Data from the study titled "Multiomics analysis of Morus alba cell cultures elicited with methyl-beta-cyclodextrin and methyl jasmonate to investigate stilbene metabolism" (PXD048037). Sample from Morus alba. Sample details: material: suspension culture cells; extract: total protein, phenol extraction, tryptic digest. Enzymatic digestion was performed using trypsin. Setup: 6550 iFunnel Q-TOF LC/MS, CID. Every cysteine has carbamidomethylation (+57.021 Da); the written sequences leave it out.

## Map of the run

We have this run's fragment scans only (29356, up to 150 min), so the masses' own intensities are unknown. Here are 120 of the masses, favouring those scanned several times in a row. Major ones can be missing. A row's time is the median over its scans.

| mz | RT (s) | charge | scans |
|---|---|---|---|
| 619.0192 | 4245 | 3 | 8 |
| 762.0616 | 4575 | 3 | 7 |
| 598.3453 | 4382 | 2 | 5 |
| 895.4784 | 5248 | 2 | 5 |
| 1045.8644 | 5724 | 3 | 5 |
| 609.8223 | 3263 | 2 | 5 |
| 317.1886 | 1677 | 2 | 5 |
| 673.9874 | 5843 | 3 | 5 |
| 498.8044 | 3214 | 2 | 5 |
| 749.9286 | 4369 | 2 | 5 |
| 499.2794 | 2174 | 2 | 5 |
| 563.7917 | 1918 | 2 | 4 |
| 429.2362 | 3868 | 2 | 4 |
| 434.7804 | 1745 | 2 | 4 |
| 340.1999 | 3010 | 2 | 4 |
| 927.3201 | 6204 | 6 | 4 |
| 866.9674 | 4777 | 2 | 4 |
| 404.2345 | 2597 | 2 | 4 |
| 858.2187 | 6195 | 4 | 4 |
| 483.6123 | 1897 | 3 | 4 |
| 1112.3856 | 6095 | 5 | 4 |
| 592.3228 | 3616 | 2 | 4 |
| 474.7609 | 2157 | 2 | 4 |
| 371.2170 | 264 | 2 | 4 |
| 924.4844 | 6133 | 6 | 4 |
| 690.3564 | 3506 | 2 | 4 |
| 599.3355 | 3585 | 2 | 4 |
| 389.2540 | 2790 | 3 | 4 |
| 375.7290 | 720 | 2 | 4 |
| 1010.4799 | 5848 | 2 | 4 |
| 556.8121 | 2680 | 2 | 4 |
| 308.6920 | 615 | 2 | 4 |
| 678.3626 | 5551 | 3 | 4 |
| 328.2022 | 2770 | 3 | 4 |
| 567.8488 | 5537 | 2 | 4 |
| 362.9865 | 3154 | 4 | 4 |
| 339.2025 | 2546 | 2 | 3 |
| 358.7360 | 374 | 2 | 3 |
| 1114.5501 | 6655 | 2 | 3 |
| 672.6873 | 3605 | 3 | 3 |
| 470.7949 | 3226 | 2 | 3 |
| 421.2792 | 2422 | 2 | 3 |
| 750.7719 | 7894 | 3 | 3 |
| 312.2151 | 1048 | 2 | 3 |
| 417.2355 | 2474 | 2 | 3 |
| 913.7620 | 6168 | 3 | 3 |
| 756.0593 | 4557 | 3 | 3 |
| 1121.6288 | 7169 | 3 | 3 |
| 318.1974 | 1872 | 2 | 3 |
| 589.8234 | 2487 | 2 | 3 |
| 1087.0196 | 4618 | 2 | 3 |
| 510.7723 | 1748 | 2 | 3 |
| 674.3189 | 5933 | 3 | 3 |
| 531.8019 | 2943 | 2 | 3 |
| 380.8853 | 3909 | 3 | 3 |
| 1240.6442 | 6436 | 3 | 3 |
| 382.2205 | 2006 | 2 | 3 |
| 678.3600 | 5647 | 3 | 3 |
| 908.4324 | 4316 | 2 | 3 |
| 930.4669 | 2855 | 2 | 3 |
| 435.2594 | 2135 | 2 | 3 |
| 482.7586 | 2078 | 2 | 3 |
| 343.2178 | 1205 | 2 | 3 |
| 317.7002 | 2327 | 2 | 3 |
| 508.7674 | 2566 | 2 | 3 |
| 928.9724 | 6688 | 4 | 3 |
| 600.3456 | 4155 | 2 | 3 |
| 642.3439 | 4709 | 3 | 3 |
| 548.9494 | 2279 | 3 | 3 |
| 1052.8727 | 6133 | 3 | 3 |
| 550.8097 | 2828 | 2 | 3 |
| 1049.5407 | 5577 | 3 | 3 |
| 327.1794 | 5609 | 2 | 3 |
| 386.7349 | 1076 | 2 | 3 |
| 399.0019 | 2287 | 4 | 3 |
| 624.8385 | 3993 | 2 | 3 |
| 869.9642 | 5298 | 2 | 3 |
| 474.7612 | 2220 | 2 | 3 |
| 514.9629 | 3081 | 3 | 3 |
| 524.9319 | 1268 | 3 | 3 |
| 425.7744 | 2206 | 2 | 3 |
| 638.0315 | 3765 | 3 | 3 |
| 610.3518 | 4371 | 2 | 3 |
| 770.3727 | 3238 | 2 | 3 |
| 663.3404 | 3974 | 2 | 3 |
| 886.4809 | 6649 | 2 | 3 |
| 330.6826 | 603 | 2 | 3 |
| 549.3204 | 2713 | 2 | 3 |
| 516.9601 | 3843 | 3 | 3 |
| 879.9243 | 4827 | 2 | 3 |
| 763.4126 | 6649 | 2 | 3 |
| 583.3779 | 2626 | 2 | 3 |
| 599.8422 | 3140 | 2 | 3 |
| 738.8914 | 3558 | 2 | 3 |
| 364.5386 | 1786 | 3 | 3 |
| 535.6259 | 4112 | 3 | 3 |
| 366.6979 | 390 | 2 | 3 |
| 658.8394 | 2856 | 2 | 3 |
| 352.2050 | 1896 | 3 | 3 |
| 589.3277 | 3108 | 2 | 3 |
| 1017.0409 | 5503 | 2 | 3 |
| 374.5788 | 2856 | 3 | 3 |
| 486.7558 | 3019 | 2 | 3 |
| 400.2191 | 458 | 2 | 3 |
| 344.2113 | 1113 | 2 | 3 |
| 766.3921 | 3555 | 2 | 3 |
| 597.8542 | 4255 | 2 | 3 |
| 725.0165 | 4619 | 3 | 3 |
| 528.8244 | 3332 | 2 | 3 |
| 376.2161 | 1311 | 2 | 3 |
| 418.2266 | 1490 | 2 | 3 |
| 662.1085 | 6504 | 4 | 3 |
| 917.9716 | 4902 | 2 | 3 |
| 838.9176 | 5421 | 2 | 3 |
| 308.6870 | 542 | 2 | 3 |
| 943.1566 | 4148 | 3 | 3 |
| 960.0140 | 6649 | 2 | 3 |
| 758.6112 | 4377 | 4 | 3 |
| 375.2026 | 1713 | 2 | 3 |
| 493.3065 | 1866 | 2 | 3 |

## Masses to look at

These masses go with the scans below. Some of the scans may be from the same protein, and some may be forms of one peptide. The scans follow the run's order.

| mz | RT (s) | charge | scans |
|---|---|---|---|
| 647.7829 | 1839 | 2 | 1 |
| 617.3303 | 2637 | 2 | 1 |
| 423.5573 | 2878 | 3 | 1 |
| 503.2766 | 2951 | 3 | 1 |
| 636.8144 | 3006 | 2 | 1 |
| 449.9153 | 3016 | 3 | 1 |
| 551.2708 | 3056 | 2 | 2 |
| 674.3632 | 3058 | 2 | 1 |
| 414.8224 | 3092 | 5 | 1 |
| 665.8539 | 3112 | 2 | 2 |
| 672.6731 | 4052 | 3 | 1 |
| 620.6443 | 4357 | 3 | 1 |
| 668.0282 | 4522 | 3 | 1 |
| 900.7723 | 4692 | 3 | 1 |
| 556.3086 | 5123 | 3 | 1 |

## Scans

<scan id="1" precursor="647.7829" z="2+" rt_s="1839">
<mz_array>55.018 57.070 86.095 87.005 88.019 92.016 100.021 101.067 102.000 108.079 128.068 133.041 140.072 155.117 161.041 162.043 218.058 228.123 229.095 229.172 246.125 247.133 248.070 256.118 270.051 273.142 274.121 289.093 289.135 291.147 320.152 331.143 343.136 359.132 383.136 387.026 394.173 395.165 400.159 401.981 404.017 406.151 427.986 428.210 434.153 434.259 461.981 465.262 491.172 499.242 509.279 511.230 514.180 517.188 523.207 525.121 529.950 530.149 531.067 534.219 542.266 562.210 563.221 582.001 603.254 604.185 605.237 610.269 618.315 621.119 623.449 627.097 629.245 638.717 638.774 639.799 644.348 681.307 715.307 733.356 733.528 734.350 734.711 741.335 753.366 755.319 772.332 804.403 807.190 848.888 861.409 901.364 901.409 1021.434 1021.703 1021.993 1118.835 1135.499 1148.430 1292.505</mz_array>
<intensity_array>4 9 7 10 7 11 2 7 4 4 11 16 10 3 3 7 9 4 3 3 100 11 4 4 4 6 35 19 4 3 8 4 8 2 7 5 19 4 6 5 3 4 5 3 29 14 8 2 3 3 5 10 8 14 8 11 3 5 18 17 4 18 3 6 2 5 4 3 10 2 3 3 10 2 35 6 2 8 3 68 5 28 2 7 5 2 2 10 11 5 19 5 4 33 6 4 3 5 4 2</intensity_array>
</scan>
Annotation:
394.173 y3
733.356 y6
804.403 y7
861.409 y8
1021.434 y9
511.230 y9^2
274.121 b2
434.153 b3
491.172 b4
562.210 b5
133.041 a1
246.125 a2
406.151 a3
534.219 a5
638.774 parent-18^2
218.058 internal CG
248.070 internal SC
289.093 internal CGA
331.143 internal LCG
86.095 imm L/I
Putative IDs: {"CLCGAPLESCK": "firm"}

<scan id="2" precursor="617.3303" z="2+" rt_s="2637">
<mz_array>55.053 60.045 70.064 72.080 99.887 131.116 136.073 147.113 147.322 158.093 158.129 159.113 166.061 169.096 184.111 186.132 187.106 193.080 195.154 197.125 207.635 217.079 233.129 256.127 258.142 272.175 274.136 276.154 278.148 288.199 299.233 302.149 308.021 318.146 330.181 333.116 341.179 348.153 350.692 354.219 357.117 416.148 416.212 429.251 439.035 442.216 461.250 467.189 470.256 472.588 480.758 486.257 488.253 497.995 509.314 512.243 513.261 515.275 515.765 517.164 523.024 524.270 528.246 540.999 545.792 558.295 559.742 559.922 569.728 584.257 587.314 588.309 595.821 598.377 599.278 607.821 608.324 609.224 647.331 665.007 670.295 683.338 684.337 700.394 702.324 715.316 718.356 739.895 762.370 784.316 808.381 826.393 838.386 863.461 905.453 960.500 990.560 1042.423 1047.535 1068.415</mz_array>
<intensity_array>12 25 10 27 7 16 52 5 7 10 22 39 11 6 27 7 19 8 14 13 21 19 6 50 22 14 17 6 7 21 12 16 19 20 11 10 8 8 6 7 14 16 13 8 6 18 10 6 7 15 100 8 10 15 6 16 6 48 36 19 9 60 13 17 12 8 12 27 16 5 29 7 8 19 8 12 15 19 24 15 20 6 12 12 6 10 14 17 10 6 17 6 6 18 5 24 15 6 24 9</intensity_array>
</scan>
Annotation:
587.314 y5
700.394 y6
350.692 y6^2
863.461 y7
960.500 y8
480.758 y8^2
1047.535 y9
524.270 y9^2
187.106 b2
274.136 b3
647.331 b6
158.093 y1-17
515.275 y9-18^2
515.765 y9-17^2
169.096 b2-18
256.127 b3-18
159.113 a2
608.324 parent-18^2
348.153 internal SPY
60.045 imm S
70.064 imm P
72.080 imm V
136.073 imm Y
Putative IDs: {"VSSPYLPESVR": "firm"}

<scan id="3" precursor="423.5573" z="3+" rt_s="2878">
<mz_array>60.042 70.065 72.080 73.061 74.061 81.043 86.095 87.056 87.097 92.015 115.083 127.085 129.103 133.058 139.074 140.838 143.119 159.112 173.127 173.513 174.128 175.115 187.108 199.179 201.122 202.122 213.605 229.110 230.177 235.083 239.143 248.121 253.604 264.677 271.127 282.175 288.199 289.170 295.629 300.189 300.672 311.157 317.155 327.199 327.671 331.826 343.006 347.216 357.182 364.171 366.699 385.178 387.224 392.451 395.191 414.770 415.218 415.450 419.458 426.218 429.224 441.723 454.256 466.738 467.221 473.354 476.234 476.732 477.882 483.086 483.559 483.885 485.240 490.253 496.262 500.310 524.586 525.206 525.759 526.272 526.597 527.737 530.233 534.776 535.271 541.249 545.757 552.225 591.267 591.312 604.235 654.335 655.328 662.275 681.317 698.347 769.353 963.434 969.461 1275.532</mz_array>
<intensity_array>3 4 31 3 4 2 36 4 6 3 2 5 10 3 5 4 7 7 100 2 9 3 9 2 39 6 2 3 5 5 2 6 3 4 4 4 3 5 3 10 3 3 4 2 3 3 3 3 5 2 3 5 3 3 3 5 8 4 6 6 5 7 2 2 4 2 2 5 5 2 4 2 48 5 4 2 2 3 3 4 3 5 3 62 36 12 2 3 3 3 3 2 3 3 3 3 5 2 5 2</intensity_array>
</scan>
Annotation:
426.218 y3
541.249 y4
271.127 y4^2
654.335 y5
327.671 y5^2
769.353 y6
385.178 y6^2
441.723 y7^2
969.461 y8
485.240 y8^2
534.776 y9^2
591.312 y10^2
201.122 b2
300.189 b3
387.224 b4
500.310 b5
476.234 y8-18^2
476.732 y8-17^2
526.272 y9-17^2
173.127 a2
159.112 internal VS-28
187.108 internal VS
415.218 internal VSLD
72.080 imm V
86.095 imm L/I
87.056 imm N
174.128 a2 isotope
Putative IDs: {"SLVSLDLN(deam)HNR": "firm"}

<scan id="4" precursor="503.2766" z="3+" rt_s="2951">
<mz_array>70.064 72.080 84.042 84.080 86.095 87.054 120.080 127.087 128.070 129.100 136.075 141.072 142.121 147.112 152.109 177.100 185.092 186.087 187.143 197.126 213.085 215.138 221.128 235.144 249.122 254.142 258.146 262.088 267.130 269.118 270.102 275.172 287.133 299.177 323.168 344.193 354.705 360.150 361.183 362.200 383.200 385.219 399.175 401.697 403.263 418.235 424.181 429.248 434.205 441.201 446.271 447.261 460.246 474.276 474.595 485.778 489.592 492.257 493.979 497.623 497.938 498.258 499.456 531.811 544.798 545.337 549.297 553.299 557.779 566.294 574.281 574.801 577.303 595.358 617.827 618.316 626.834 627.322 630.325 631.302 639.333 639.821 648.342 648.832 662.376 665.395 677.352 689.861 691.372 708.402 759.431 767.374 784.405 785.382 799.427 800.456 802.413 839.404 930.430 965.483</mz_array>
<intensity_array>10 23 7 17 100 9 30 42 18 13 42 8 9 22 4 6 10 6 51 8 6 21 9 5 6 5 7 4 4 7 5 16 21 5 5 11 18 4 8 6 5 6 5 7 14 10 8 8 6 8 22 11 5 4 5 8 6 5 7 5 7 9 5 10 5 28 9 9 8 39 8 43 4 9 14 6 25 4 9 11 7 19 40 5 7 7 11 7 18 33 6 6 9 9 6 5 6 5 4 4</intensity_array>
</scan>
Annotation: nothing assigned
Putative IDs: no confident match

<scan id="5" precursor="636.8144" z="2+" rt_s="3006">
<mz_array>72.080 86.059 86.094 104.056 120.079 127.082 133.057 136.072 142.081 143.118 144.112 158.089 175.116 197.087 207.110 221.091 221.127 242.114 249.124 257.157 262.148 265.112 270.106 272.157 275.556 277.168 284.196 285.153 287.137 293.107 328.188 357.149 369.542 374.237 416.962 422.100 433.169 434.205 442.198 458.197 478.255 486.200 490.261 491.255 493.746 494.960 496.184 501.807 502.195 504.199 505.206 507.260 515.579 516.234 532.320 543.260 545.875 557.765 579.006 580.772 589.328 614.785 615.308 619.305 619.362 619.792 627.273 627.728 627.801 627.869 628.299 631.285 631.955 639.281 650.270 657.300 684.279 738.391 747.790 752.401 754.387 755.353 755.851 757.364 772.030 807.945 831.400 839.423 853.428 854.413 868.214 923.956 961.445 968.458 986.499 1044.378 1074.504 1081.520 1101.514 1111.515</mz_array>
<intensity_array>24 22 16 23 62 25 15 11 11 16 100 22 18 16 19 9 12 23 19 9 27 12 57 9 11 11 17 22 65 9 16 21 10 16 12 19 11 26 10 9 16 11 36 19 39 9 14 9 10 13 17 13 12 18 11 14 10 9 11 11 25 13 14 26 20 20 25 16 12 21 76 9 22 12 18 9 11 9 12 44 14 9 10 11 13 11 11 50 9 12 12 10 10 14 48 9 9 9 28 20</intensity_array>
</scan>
Annotation:
175.116 y1
262.148 y2
490.261 y4
589.328 y5
752.401 y6
839.423 y7
986.499 y8
493.746 y8^2
1101.514 y9
287.137 b2
434.205 b3
270.106 b2-17
144.112 a1
627.801 parent-18^2
628.299 parent-17^2
328.188 internal VDL
72.080 imm V
86.094 imm L/I
120.079 imm F
Putative IDs: {"K(carb)DFSYVDLSR": "good"}

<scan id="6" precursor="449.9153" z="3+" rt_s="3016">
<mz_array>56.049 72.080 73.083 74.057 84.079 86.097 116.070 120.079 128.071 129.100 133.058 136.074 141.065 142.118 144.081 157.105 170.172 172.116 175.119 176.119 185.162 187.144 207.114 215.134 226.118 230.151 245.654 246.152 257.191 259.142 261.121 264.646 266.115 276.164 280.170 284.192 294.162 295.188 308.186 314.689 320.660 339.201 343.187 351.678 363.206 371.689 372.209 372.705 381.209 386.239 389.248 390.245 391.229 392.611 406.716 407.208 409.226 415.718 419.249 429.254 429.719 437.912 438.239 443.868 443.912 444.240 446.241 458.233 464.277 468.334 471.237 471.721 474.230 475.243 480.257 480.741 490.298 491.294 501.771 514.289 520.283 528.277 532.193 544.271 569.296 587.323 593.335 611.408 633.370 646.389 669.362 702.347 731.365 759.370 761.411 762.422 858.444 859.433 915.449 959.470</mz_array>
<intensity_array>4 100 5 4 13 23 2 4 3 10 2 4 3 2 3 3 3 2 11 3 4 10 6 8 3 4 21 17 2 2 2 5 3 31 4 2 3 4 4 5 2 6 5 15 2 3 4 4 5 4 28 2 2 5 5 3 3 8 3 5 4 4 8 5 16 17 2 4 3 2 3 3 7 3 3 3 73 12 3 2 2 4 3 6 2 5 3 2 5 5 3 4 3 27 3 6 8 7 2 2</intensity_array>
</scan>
Annotation:
175.119 y1
276.164 y2
389.248 y3
490.298 y4
245.654 y4^2
295.188 y5^2
646.389 y6
761.411 y7
381.209 y7^2
474.230 b4
587.323 b5
294.162 b5^2
702.347 b6
351.678 b6^2
759.370 b7
858.444 b8
429.719 b8^2
959.470 b9
259.142 y2-17
314.689 y6-18^2
372.209 y7-18^2
372.705 y7-17^2
471.237 b9-18^2
528.277 b10-17^2
446.241 a4
443.912 parent-18^3
444.240 parent-17^3
72.080 imm V
86.097 imm L/I
73.083 imm V isotope
Putative IDs: {"KVDMLDGVTITR": "firm"}

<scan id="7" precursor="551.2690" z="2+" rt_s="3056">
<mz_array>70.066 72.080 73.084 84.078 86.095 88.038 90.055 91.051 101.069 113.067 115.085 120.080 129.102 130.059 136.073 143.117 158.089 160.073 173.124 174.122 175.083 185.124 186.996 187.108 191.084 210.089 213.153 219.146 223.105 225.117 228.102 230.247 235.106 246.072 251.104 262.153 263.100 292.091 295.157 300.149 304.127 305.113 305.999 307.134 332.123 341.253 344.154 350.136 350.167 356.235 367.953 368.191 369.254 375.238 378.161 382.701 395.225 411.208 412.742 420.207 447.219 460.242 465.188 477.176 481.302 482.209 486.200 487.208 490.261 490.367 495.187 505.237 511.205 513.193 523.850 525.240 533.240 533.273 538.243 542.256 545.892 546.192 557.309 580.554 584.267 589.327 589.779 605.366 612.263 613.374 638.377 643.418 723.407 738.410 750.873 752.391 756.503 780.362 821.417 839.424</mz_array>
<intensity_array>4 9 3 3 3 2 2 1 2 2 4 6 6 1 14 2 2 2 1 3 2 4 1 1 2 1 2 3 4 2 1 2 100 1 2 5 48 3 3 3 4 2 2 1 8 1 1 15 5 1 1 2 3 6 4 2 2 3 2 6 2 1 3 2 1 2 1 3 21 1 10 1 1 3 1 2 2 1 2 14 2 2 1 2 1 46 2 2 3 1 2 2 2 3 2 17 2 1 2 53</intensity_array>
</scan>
Against scan 5, this peptide measures about 171.09 Da lighter. Shared peaks include that scan's y2, y4, y5, y6 and y7.
Annotation:
262.153 y2
375.238 y3
490.261 y4
589.327 y5
752.391 y6
839.424 y7
263.100 b2
350.136 b3
513.193 b4
612.263 b5
158.089 y1-17
368.191 y6-17^2
821.417 y7-18
411.208 y7-18^2
332.123 b3-18
495.187 b4-18
88.038 a1
235.106 a2
584.267 a5
542.256 parent-18^2
223.105 internal SY-28
251.104 internal SY
350.167 internal SYV
72.080 imm V
86.095 imm L/I
120.080 imm F
136.073 imm Y
Putative IDs: {"DFSYVDLSR": "good"}

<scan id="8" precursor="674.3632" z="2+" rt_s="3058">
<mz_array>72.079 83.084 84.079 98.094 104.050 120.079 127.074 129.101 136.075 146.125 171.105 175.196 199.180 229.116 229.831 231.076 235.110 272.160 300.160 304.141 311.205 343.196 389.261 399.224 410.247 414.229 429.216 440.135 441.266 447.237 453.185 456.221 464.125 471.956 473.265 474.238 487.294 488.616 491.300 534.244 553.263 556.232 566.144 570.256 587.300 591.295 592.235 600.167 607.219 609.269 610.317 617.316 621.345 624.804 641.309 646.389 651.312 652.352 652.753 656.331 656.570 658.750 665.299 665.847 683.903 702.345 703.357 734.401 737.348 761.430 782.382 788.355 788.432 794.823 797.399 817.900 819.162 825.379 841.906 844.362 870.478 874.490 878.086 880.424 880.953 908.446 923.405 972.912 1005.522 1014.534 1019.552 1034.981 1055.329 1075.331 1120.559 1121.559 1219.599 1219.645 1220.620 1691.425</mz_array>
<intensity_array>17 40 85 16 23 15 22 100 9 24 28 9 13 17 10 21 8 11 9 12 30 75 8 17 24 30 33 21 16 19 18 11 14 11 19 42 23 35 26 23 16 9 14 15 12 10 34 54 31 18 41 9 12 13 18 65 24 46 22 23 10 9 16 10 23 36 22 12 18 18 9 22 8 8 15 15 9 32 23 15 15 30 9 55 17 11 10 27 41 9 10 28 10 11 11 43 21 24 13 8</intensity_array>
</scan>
Same neutral mass as scan 6, in a different charge state. The peaks in common include scan 6's b4, b6 and y6.
Annotation:
646.389 y6
761.430 y7
874.490 y8
1005.522 y9
1120.559 y10
1219.645 y11
610.317 y11^2
343.196 b3
474.238 b4
702.345 b6
473.265 y4-17
456.221 b4-18
665.847 parent-17^2
72.079 imm V
84.079 imm K-17
104.050 imm M
Putative IDs: {"KVDMLDGVTITR": "good"}

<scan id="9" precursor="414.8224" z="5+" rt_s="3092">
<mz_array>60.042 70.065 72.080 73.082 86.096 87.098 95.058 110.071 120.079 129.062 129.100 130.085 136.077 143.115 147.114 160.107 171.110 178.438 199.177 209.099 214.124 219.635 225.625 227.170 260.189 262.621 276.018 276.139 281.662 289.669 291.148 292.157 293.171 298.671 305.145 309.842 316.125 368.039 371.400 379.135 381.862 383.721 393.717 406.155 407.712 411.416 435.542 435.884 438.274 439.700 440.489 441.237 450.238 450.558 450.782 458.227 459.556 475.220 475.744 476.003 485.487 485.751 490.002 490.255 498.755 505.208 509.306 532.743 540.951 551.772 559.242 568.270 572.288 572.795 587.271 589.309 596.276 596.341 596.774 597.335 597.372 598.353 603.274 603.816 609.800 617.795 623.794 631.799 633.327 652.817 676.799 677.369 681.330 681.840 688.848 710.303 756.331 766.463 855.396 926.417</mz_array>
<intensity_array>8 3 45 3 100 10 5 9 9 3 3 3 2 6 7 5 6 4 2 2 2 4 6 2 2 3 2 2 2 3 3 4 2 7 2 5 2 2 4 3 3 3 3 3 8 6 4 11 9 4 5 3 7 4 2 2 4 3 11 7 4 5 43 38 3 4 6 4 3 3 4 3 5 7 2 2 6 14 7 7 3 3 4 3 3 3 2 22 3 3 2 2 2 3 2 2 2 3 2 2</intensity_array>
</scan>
Annotation:
147.114 y1
438.274 y3
219.635 y3^2
509.306 y4
596.341 y5
298.671 y5^2
383.721 y7^2
441.237 y8^2
498.755 y9^2
572.288 y10^2
381.862 y10^3
540.951 y15^3
171.110 b2
450.238 b5
225.625 b5^2
309.842 b10^3
652.817 b13^2
435.542 b13^3
129.100 y1-18
130.085 y1-17
289.669 y5-18^2
631.799 y11-18^2
143.115 a2
411.416 parent-17^5
72.080 imm V
86.096 imm L/I
110.071 imm H
120.079 imm F
136.077 imm Y
73.082 imm V isotope
87.098 imm L/I isotope
572.795 y10^2 isotope
Putative IDs: {"LGAAHLGLGHFDDAVSAYKK": "firm"}

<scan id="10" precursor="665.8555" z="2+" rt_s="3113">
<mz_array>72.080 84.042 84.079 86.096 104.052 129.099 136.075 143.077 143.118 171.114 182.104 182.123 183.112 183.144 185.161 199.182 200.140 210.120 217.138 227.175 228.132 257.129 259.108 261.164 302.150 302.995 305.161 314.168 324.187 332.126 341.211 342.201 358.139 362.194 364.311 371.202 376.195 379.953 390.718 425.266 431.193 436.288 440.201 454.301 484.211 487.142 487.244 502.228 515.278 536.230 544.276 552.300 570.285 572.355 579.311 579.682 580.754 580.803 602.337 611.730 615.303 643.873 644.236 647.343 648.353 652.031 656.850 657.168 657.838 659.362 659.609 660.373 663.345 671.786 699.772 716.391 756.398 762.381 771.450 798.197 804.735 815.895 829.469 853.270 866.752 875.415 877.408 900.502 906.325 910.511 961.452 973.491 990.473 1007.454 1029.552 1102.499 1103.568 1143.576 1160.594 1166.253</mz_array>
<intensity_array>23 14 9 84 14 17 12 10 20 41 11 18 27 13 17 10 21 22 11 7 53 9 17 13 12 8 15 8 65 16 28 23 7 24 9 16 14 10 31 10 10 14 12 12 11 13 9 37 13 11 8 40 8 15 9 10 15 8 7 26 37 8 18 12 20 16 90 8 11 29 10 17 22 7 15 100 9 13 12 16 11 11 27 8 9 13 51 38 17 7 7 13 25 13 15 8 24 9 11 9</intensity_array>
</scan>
Annotation:
487.244 y4
615.303 y5
762.381 y6
877.408 y7
990.473 y8
1103.568 y9
552.300 y9^2
228.132 b2
341.211 b3
454.301 b4
716.391 b6
973.491 b8
210.120 b2-18
324.187 b3-17
436.288 b4-18
200.140 a2
656.850 parent-18^2
342.201 internal LID
72.080 imm V
84.079 imm K-17
86.096 imm L/I
Putative IDs: {"QVLIDFQENPK": "firm"}

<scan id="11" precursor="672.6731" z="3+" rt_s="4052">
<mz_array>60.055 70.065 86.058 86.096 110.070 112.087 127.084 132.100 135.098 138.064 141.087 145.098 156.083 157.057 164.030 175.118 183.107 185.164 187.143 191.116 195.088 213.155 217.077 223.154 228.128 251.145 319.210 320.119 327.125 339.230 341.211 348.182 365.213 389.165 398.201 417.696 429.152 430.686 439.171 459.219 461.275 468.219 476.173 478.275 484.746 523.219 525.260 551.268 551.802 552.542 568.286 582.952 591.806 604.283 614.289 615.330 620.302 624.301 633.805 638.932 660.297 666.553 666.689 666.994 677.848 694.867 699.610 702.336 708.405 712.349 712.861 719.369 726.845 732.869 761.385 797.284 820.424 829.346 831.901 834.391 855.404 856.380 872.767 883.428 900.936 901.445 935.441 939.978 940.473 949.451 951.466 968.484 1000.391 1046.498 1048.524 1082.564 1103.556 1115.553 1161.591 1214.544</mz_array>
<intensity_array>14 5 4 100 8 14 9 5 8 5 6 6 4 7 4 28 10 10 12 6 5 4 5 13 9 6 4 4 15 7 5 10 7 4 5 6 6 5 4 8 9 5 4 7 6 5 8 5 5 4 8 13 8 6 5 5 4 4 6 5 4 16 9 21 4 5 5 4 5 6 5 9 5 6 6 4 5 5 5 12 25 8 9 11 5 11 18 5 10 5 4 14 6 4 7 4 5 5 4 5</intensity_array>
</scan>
Annotation:
175.118 y1
461.275 y4
719.369 y6
834.391 y7
417.696 y7^2
935.441 y8
468.219 y8^2
1048.524 y9
1161.591 y10
712.349 y12^2
883.428 y15^2
939.978 y16^2
251.145 b2
478.275 b4
855.404 b7
968.484 b8
484.746 b8^2
591.806 b10^2
702.336 y6-17
459.219 y8-18^2
951.466 b8-17
223.154 a2
666.994 parent-17^3
86.096 imm L/I
110.070 imm H
112.087 imm R-17
940.473 y16^2 isotope
Putative IDs: {"HLNLDFDLITDEETGKR": "firm"}

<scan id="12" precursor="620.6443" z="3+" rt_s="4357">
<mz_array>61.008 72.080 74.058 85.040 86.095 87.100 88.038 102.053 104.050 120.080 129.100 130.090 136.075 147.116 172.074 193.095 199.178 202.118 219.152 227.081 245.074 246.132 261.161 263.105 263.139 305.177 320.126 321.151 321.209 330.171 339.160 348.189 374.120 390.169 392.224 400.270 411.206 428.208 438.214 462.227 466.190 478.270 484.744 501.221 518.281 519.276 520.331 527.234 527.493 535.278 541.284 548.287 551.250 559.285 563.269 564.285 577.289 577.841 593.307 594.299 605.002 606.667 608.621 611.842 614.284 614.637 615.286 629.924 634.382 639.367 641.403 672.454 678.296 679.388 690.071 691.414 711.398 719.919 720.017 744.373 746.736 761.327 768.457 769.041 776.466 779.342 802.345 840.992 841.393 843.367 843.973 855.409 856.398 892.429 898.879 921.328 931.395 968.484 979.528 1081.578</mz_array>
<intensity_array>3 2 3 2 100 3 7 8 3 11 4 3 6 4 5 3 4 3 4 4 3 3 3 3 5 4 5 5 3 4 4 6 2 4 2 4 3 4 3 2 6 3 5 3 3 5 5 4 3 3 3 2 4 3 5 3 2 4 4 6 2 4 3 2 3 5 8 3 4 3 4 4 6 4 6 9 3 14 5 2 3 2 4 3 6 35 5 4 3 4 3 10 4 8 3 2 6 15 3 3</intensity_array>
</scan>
Relative to scan 11, the neutral mass is about 156.09 Da lighter. Shared peaks include that scan's b4, b7, b8 and b8^2. Moved by the same mass, divided by the ion's charge: scan 11's y6 to 563.269 (y5 here), y7 to 678.296 (y6 here), y8 to 779.342 (y7 here), y8^2 to 390.169 (y7^2 here), y9 to 892.429 (y8 here).
Annotation:
305.177 y3
563.269 y5
678.296 y6
779.342 y7
390.169 y7^2
892.429 y8
478.270 b4
593.307 b5
855.409 b7
428.208 b7^2
968.484 b8
484.744 b8^2
1081.578 b9
541.284 b9^2
761.327 y7-18
614.637 parent-18^3
263.105 internal DF
374.120 internal DEE
86.095 imm L/I
88.038 imm D
120.080 imm F
87.100 imm L/I isotope
Putative IDs: {"HLNLDFDLITDEETGK": "good"}

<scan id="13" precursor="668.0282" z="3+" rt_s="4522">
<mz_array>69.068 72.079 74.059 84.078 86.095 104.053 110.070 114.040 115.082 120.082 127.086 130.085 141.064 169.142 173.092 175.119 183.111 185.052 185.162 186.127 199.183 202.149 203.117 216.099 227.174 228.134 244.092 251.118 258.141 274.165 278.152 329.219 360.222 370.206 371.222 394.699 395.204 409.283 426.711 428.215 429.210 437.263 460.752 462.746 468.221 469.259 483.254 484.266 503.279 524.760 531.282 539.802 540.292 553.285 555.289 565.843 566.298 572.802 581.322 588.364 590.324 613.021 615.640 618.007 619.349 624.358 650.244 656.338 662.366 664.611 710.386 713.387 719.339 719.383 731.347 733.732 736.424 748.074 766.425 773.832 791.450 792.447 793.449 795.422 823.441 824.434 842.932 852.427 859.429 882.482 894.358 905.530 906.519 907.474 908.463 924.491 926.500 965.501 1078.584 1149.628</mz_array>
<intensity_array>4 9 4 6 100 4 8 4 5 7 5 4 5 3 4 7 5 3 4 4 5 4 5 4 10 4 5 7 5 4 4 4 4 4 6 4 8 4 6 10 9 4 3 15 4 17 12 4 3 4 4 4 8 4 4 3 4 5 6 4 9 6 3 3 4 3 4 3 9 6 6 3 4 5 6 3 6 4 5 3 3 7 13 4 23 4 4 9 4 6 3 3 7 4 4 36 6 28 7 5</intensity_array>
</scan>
Annotation:
175.119 y1
395.204 y3
566.298 y4
766.425 y6
823.441 y7
924.491 y8
462.746 y8^2
173.092 b2
852.427 b8
426.711 b8^2
965.501 b9
483.254 b9^2
1078.584 b10
539.802 b10^2
590.324 b11^2
907.474 y8-17
531.282 b10-17^2
581.322 b11-18^2
710.386 b14-17^2
795.422 b15-18^2
824.434 b16-17^2
74.059 a1
662.366 parent-17^3
216.099 internal EN-28
227.174 internal LI
228.134 internal NL
244.092 internal EN
72.079 imm V
86.095 imm L/I
110.070 imm H
Putative IDs: {"TALSHVENLITGVTK(carb)GYR": "good"}

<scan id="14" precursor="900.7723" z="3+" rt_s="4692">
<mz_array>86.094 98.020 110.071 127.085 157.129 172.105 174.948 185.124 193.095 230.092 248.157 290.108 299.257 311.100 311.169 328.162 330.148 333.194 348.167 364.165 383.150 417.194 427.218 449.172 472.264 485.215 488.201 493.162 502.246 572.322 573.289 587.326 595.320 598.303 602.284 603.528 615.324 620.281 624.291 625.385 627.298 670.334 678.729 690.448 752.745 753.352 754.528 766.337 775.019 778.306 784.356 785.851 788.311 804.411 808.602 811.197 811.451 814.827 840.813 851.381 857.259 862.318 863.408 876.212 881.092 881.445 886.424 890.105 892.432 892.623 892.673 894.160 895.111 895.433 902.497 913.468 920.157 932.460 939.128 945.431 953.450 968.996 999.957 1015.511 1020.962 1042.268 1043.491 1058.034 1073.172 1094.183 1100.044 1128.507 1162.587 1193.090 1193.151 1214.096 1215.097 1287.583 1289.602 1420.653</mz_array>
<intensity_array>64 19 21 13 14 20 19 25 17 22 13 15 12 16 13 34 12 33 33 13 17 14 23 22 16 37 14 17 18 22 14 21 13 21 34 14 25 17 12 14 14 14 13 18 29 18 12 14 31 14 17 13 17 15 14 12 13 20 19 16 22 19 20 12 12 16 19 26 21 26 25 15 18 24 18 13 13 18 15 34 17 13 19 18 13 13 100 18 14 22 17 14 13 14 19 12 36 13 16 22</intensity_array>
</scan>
Annotation:
573.289 y4
945.431 y16^2
1043.491 y18^2
1100.044 y19^2
1214.096 y21^2
502.246 b4
615.324 b5
811.451 b7
766.337 y12-17^2
485.215 b4-17
598.303 b5-17
311.169 internal PVGG
328.162 internal VGGN
86.094 imm L/I
110.071 imm H
Putative IDs: {"LCGK(carb)IPVGGNLQSFDYTAYFHNR": "speculative"}

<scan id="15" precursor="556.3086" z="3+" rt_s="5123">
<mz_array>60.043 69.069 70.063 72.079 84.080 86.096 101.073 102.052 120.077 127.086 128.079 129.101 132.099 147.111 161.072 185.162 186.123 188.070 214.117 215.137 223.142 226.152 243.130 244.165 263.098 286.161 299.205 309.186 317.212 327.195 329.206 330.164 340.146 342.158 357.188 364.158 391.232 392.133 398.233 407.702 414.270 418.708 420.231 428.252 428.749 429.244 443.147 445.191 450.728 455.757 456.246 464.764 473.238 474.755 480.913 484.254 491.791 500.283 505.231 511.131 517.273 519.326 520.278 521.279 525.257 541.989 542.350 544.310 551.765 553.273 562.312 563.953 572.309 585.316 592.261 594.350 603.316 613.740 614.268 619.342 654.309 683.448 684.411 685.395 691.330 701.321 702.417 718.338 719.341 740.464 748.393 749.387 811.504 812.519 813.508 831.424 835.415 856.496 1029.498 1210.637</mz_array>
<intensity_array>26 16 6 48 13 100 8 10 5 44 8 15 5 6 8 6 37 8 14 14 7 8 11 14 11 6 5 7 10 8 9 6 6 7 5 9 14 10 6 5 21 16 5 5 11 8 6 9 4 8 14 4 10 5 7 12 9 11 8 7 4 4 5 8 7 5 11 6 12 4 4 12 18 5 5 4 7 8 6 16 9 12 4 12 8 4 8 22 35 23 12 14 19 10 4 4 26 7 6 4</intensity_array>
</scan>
Annotation:
147.111 y1
244.165 y2
391.232 y3
520.278 y4
619.342 y5
214.117 b2
456.246 b4
603.316 b5
718.338 b6
831.424 b7
129.101 y1-18
226.152 y2-18
701.321 b6-17
186.123 a2
299.205 a3
428.252 a4
473.238 internal VEFP
505.231 internal LEFD
60.043 imm S
70.063 imm P
72.079 imm V
84.080 imm K-17
86.096 imm L/I
521.279 y4 isotope
719.341 b6 isotope
Putative IDs: {"NVLEFDISKVEFPK at M+2": "good"}

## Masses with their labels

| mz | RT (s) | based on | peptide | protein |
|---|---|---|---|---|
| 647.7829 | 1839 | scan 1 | CLCGAPLESCK | Polygalacturonase inhibitor (W9SID6) |
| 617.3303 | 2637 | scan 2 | VSSPYLPESVR | AD domain-containing protein (W9RCY8) |
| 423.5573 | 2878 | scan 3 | SLVSLDLN(deam)HNR | Polygalacturonase inhibitor (W9SID6) |
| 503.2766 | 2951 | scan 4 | unlabelled | - |
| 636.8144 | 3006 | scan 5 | K(carb)DFSYVDLSR | Polygalacturonase inhibitor (W9SID6) |
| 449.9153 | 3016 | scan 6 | KVDMLDGVTITR | 60S ribosomal protein L9 (W9SMP3) |
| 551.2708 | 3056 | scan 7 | DFSYVDLSR | Polygalacturonase inhibitor (W9SID6) |
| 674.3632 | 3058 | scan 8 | KVDMLDGVTITR | 60S ribosomal protein L9 (W9SMP3) |
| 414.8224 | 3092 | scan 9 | LGAAHLGLGHFDDAVSAYKK | Heat shock protein STI (W9R4M6) |
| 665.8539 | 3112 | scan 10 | QVLIDFQENPK | Heat shock protein STI (W9R4M6) |
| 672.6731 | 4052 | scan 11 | HLNLDFDLITDEETGKR | 60S ribosomal protein L9 (W9SMP3) |
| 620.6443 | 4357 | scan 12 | HLNLDFDLITDEETGK | 60S ribosomal protein L9 (W9SMP3) |
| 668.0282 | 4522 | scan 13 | TALSHVENLITGVTK(carb)GYR | 60S ribosomal protein L9 (W9SMP3) |
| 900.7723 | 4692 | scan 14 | LCGK(carb)IPVGGNLQSFDYTAYFHNR (only a guess) | Polygalacturonase inhibitor (W9SID6), if the peptide is right |
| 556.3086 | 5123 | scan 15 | NVLEFDISKVEFPK at M+2 | Polygalacturonase inhibitor (W9SID6) |

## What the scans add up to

- Scans 1, 3, 5, 7 and 15: 5 peptides of Polygalacturonase inhibitor (L484_028058, W9SID6, Morus notabilis). These scans cover residues 217-226, 251-275 and 323-333 of its 333 residues. Scan 14 may belong here too.
- Scans 6, 8, 11, 12 and 13: 4 peptides of 60S ribosomal protein L9 (L484_000672, W9SMP3, Morus notabilis). These scans cover residues 40-56, 75-92 and 128-139 of its 194 residues.
- Scans 9 and 10: 2 peptides of Heat shock protein STI (L484_019004, W9R4M6, Morus notabilis). These scans cover residues 76-95 and 537-547 of its 574 residues.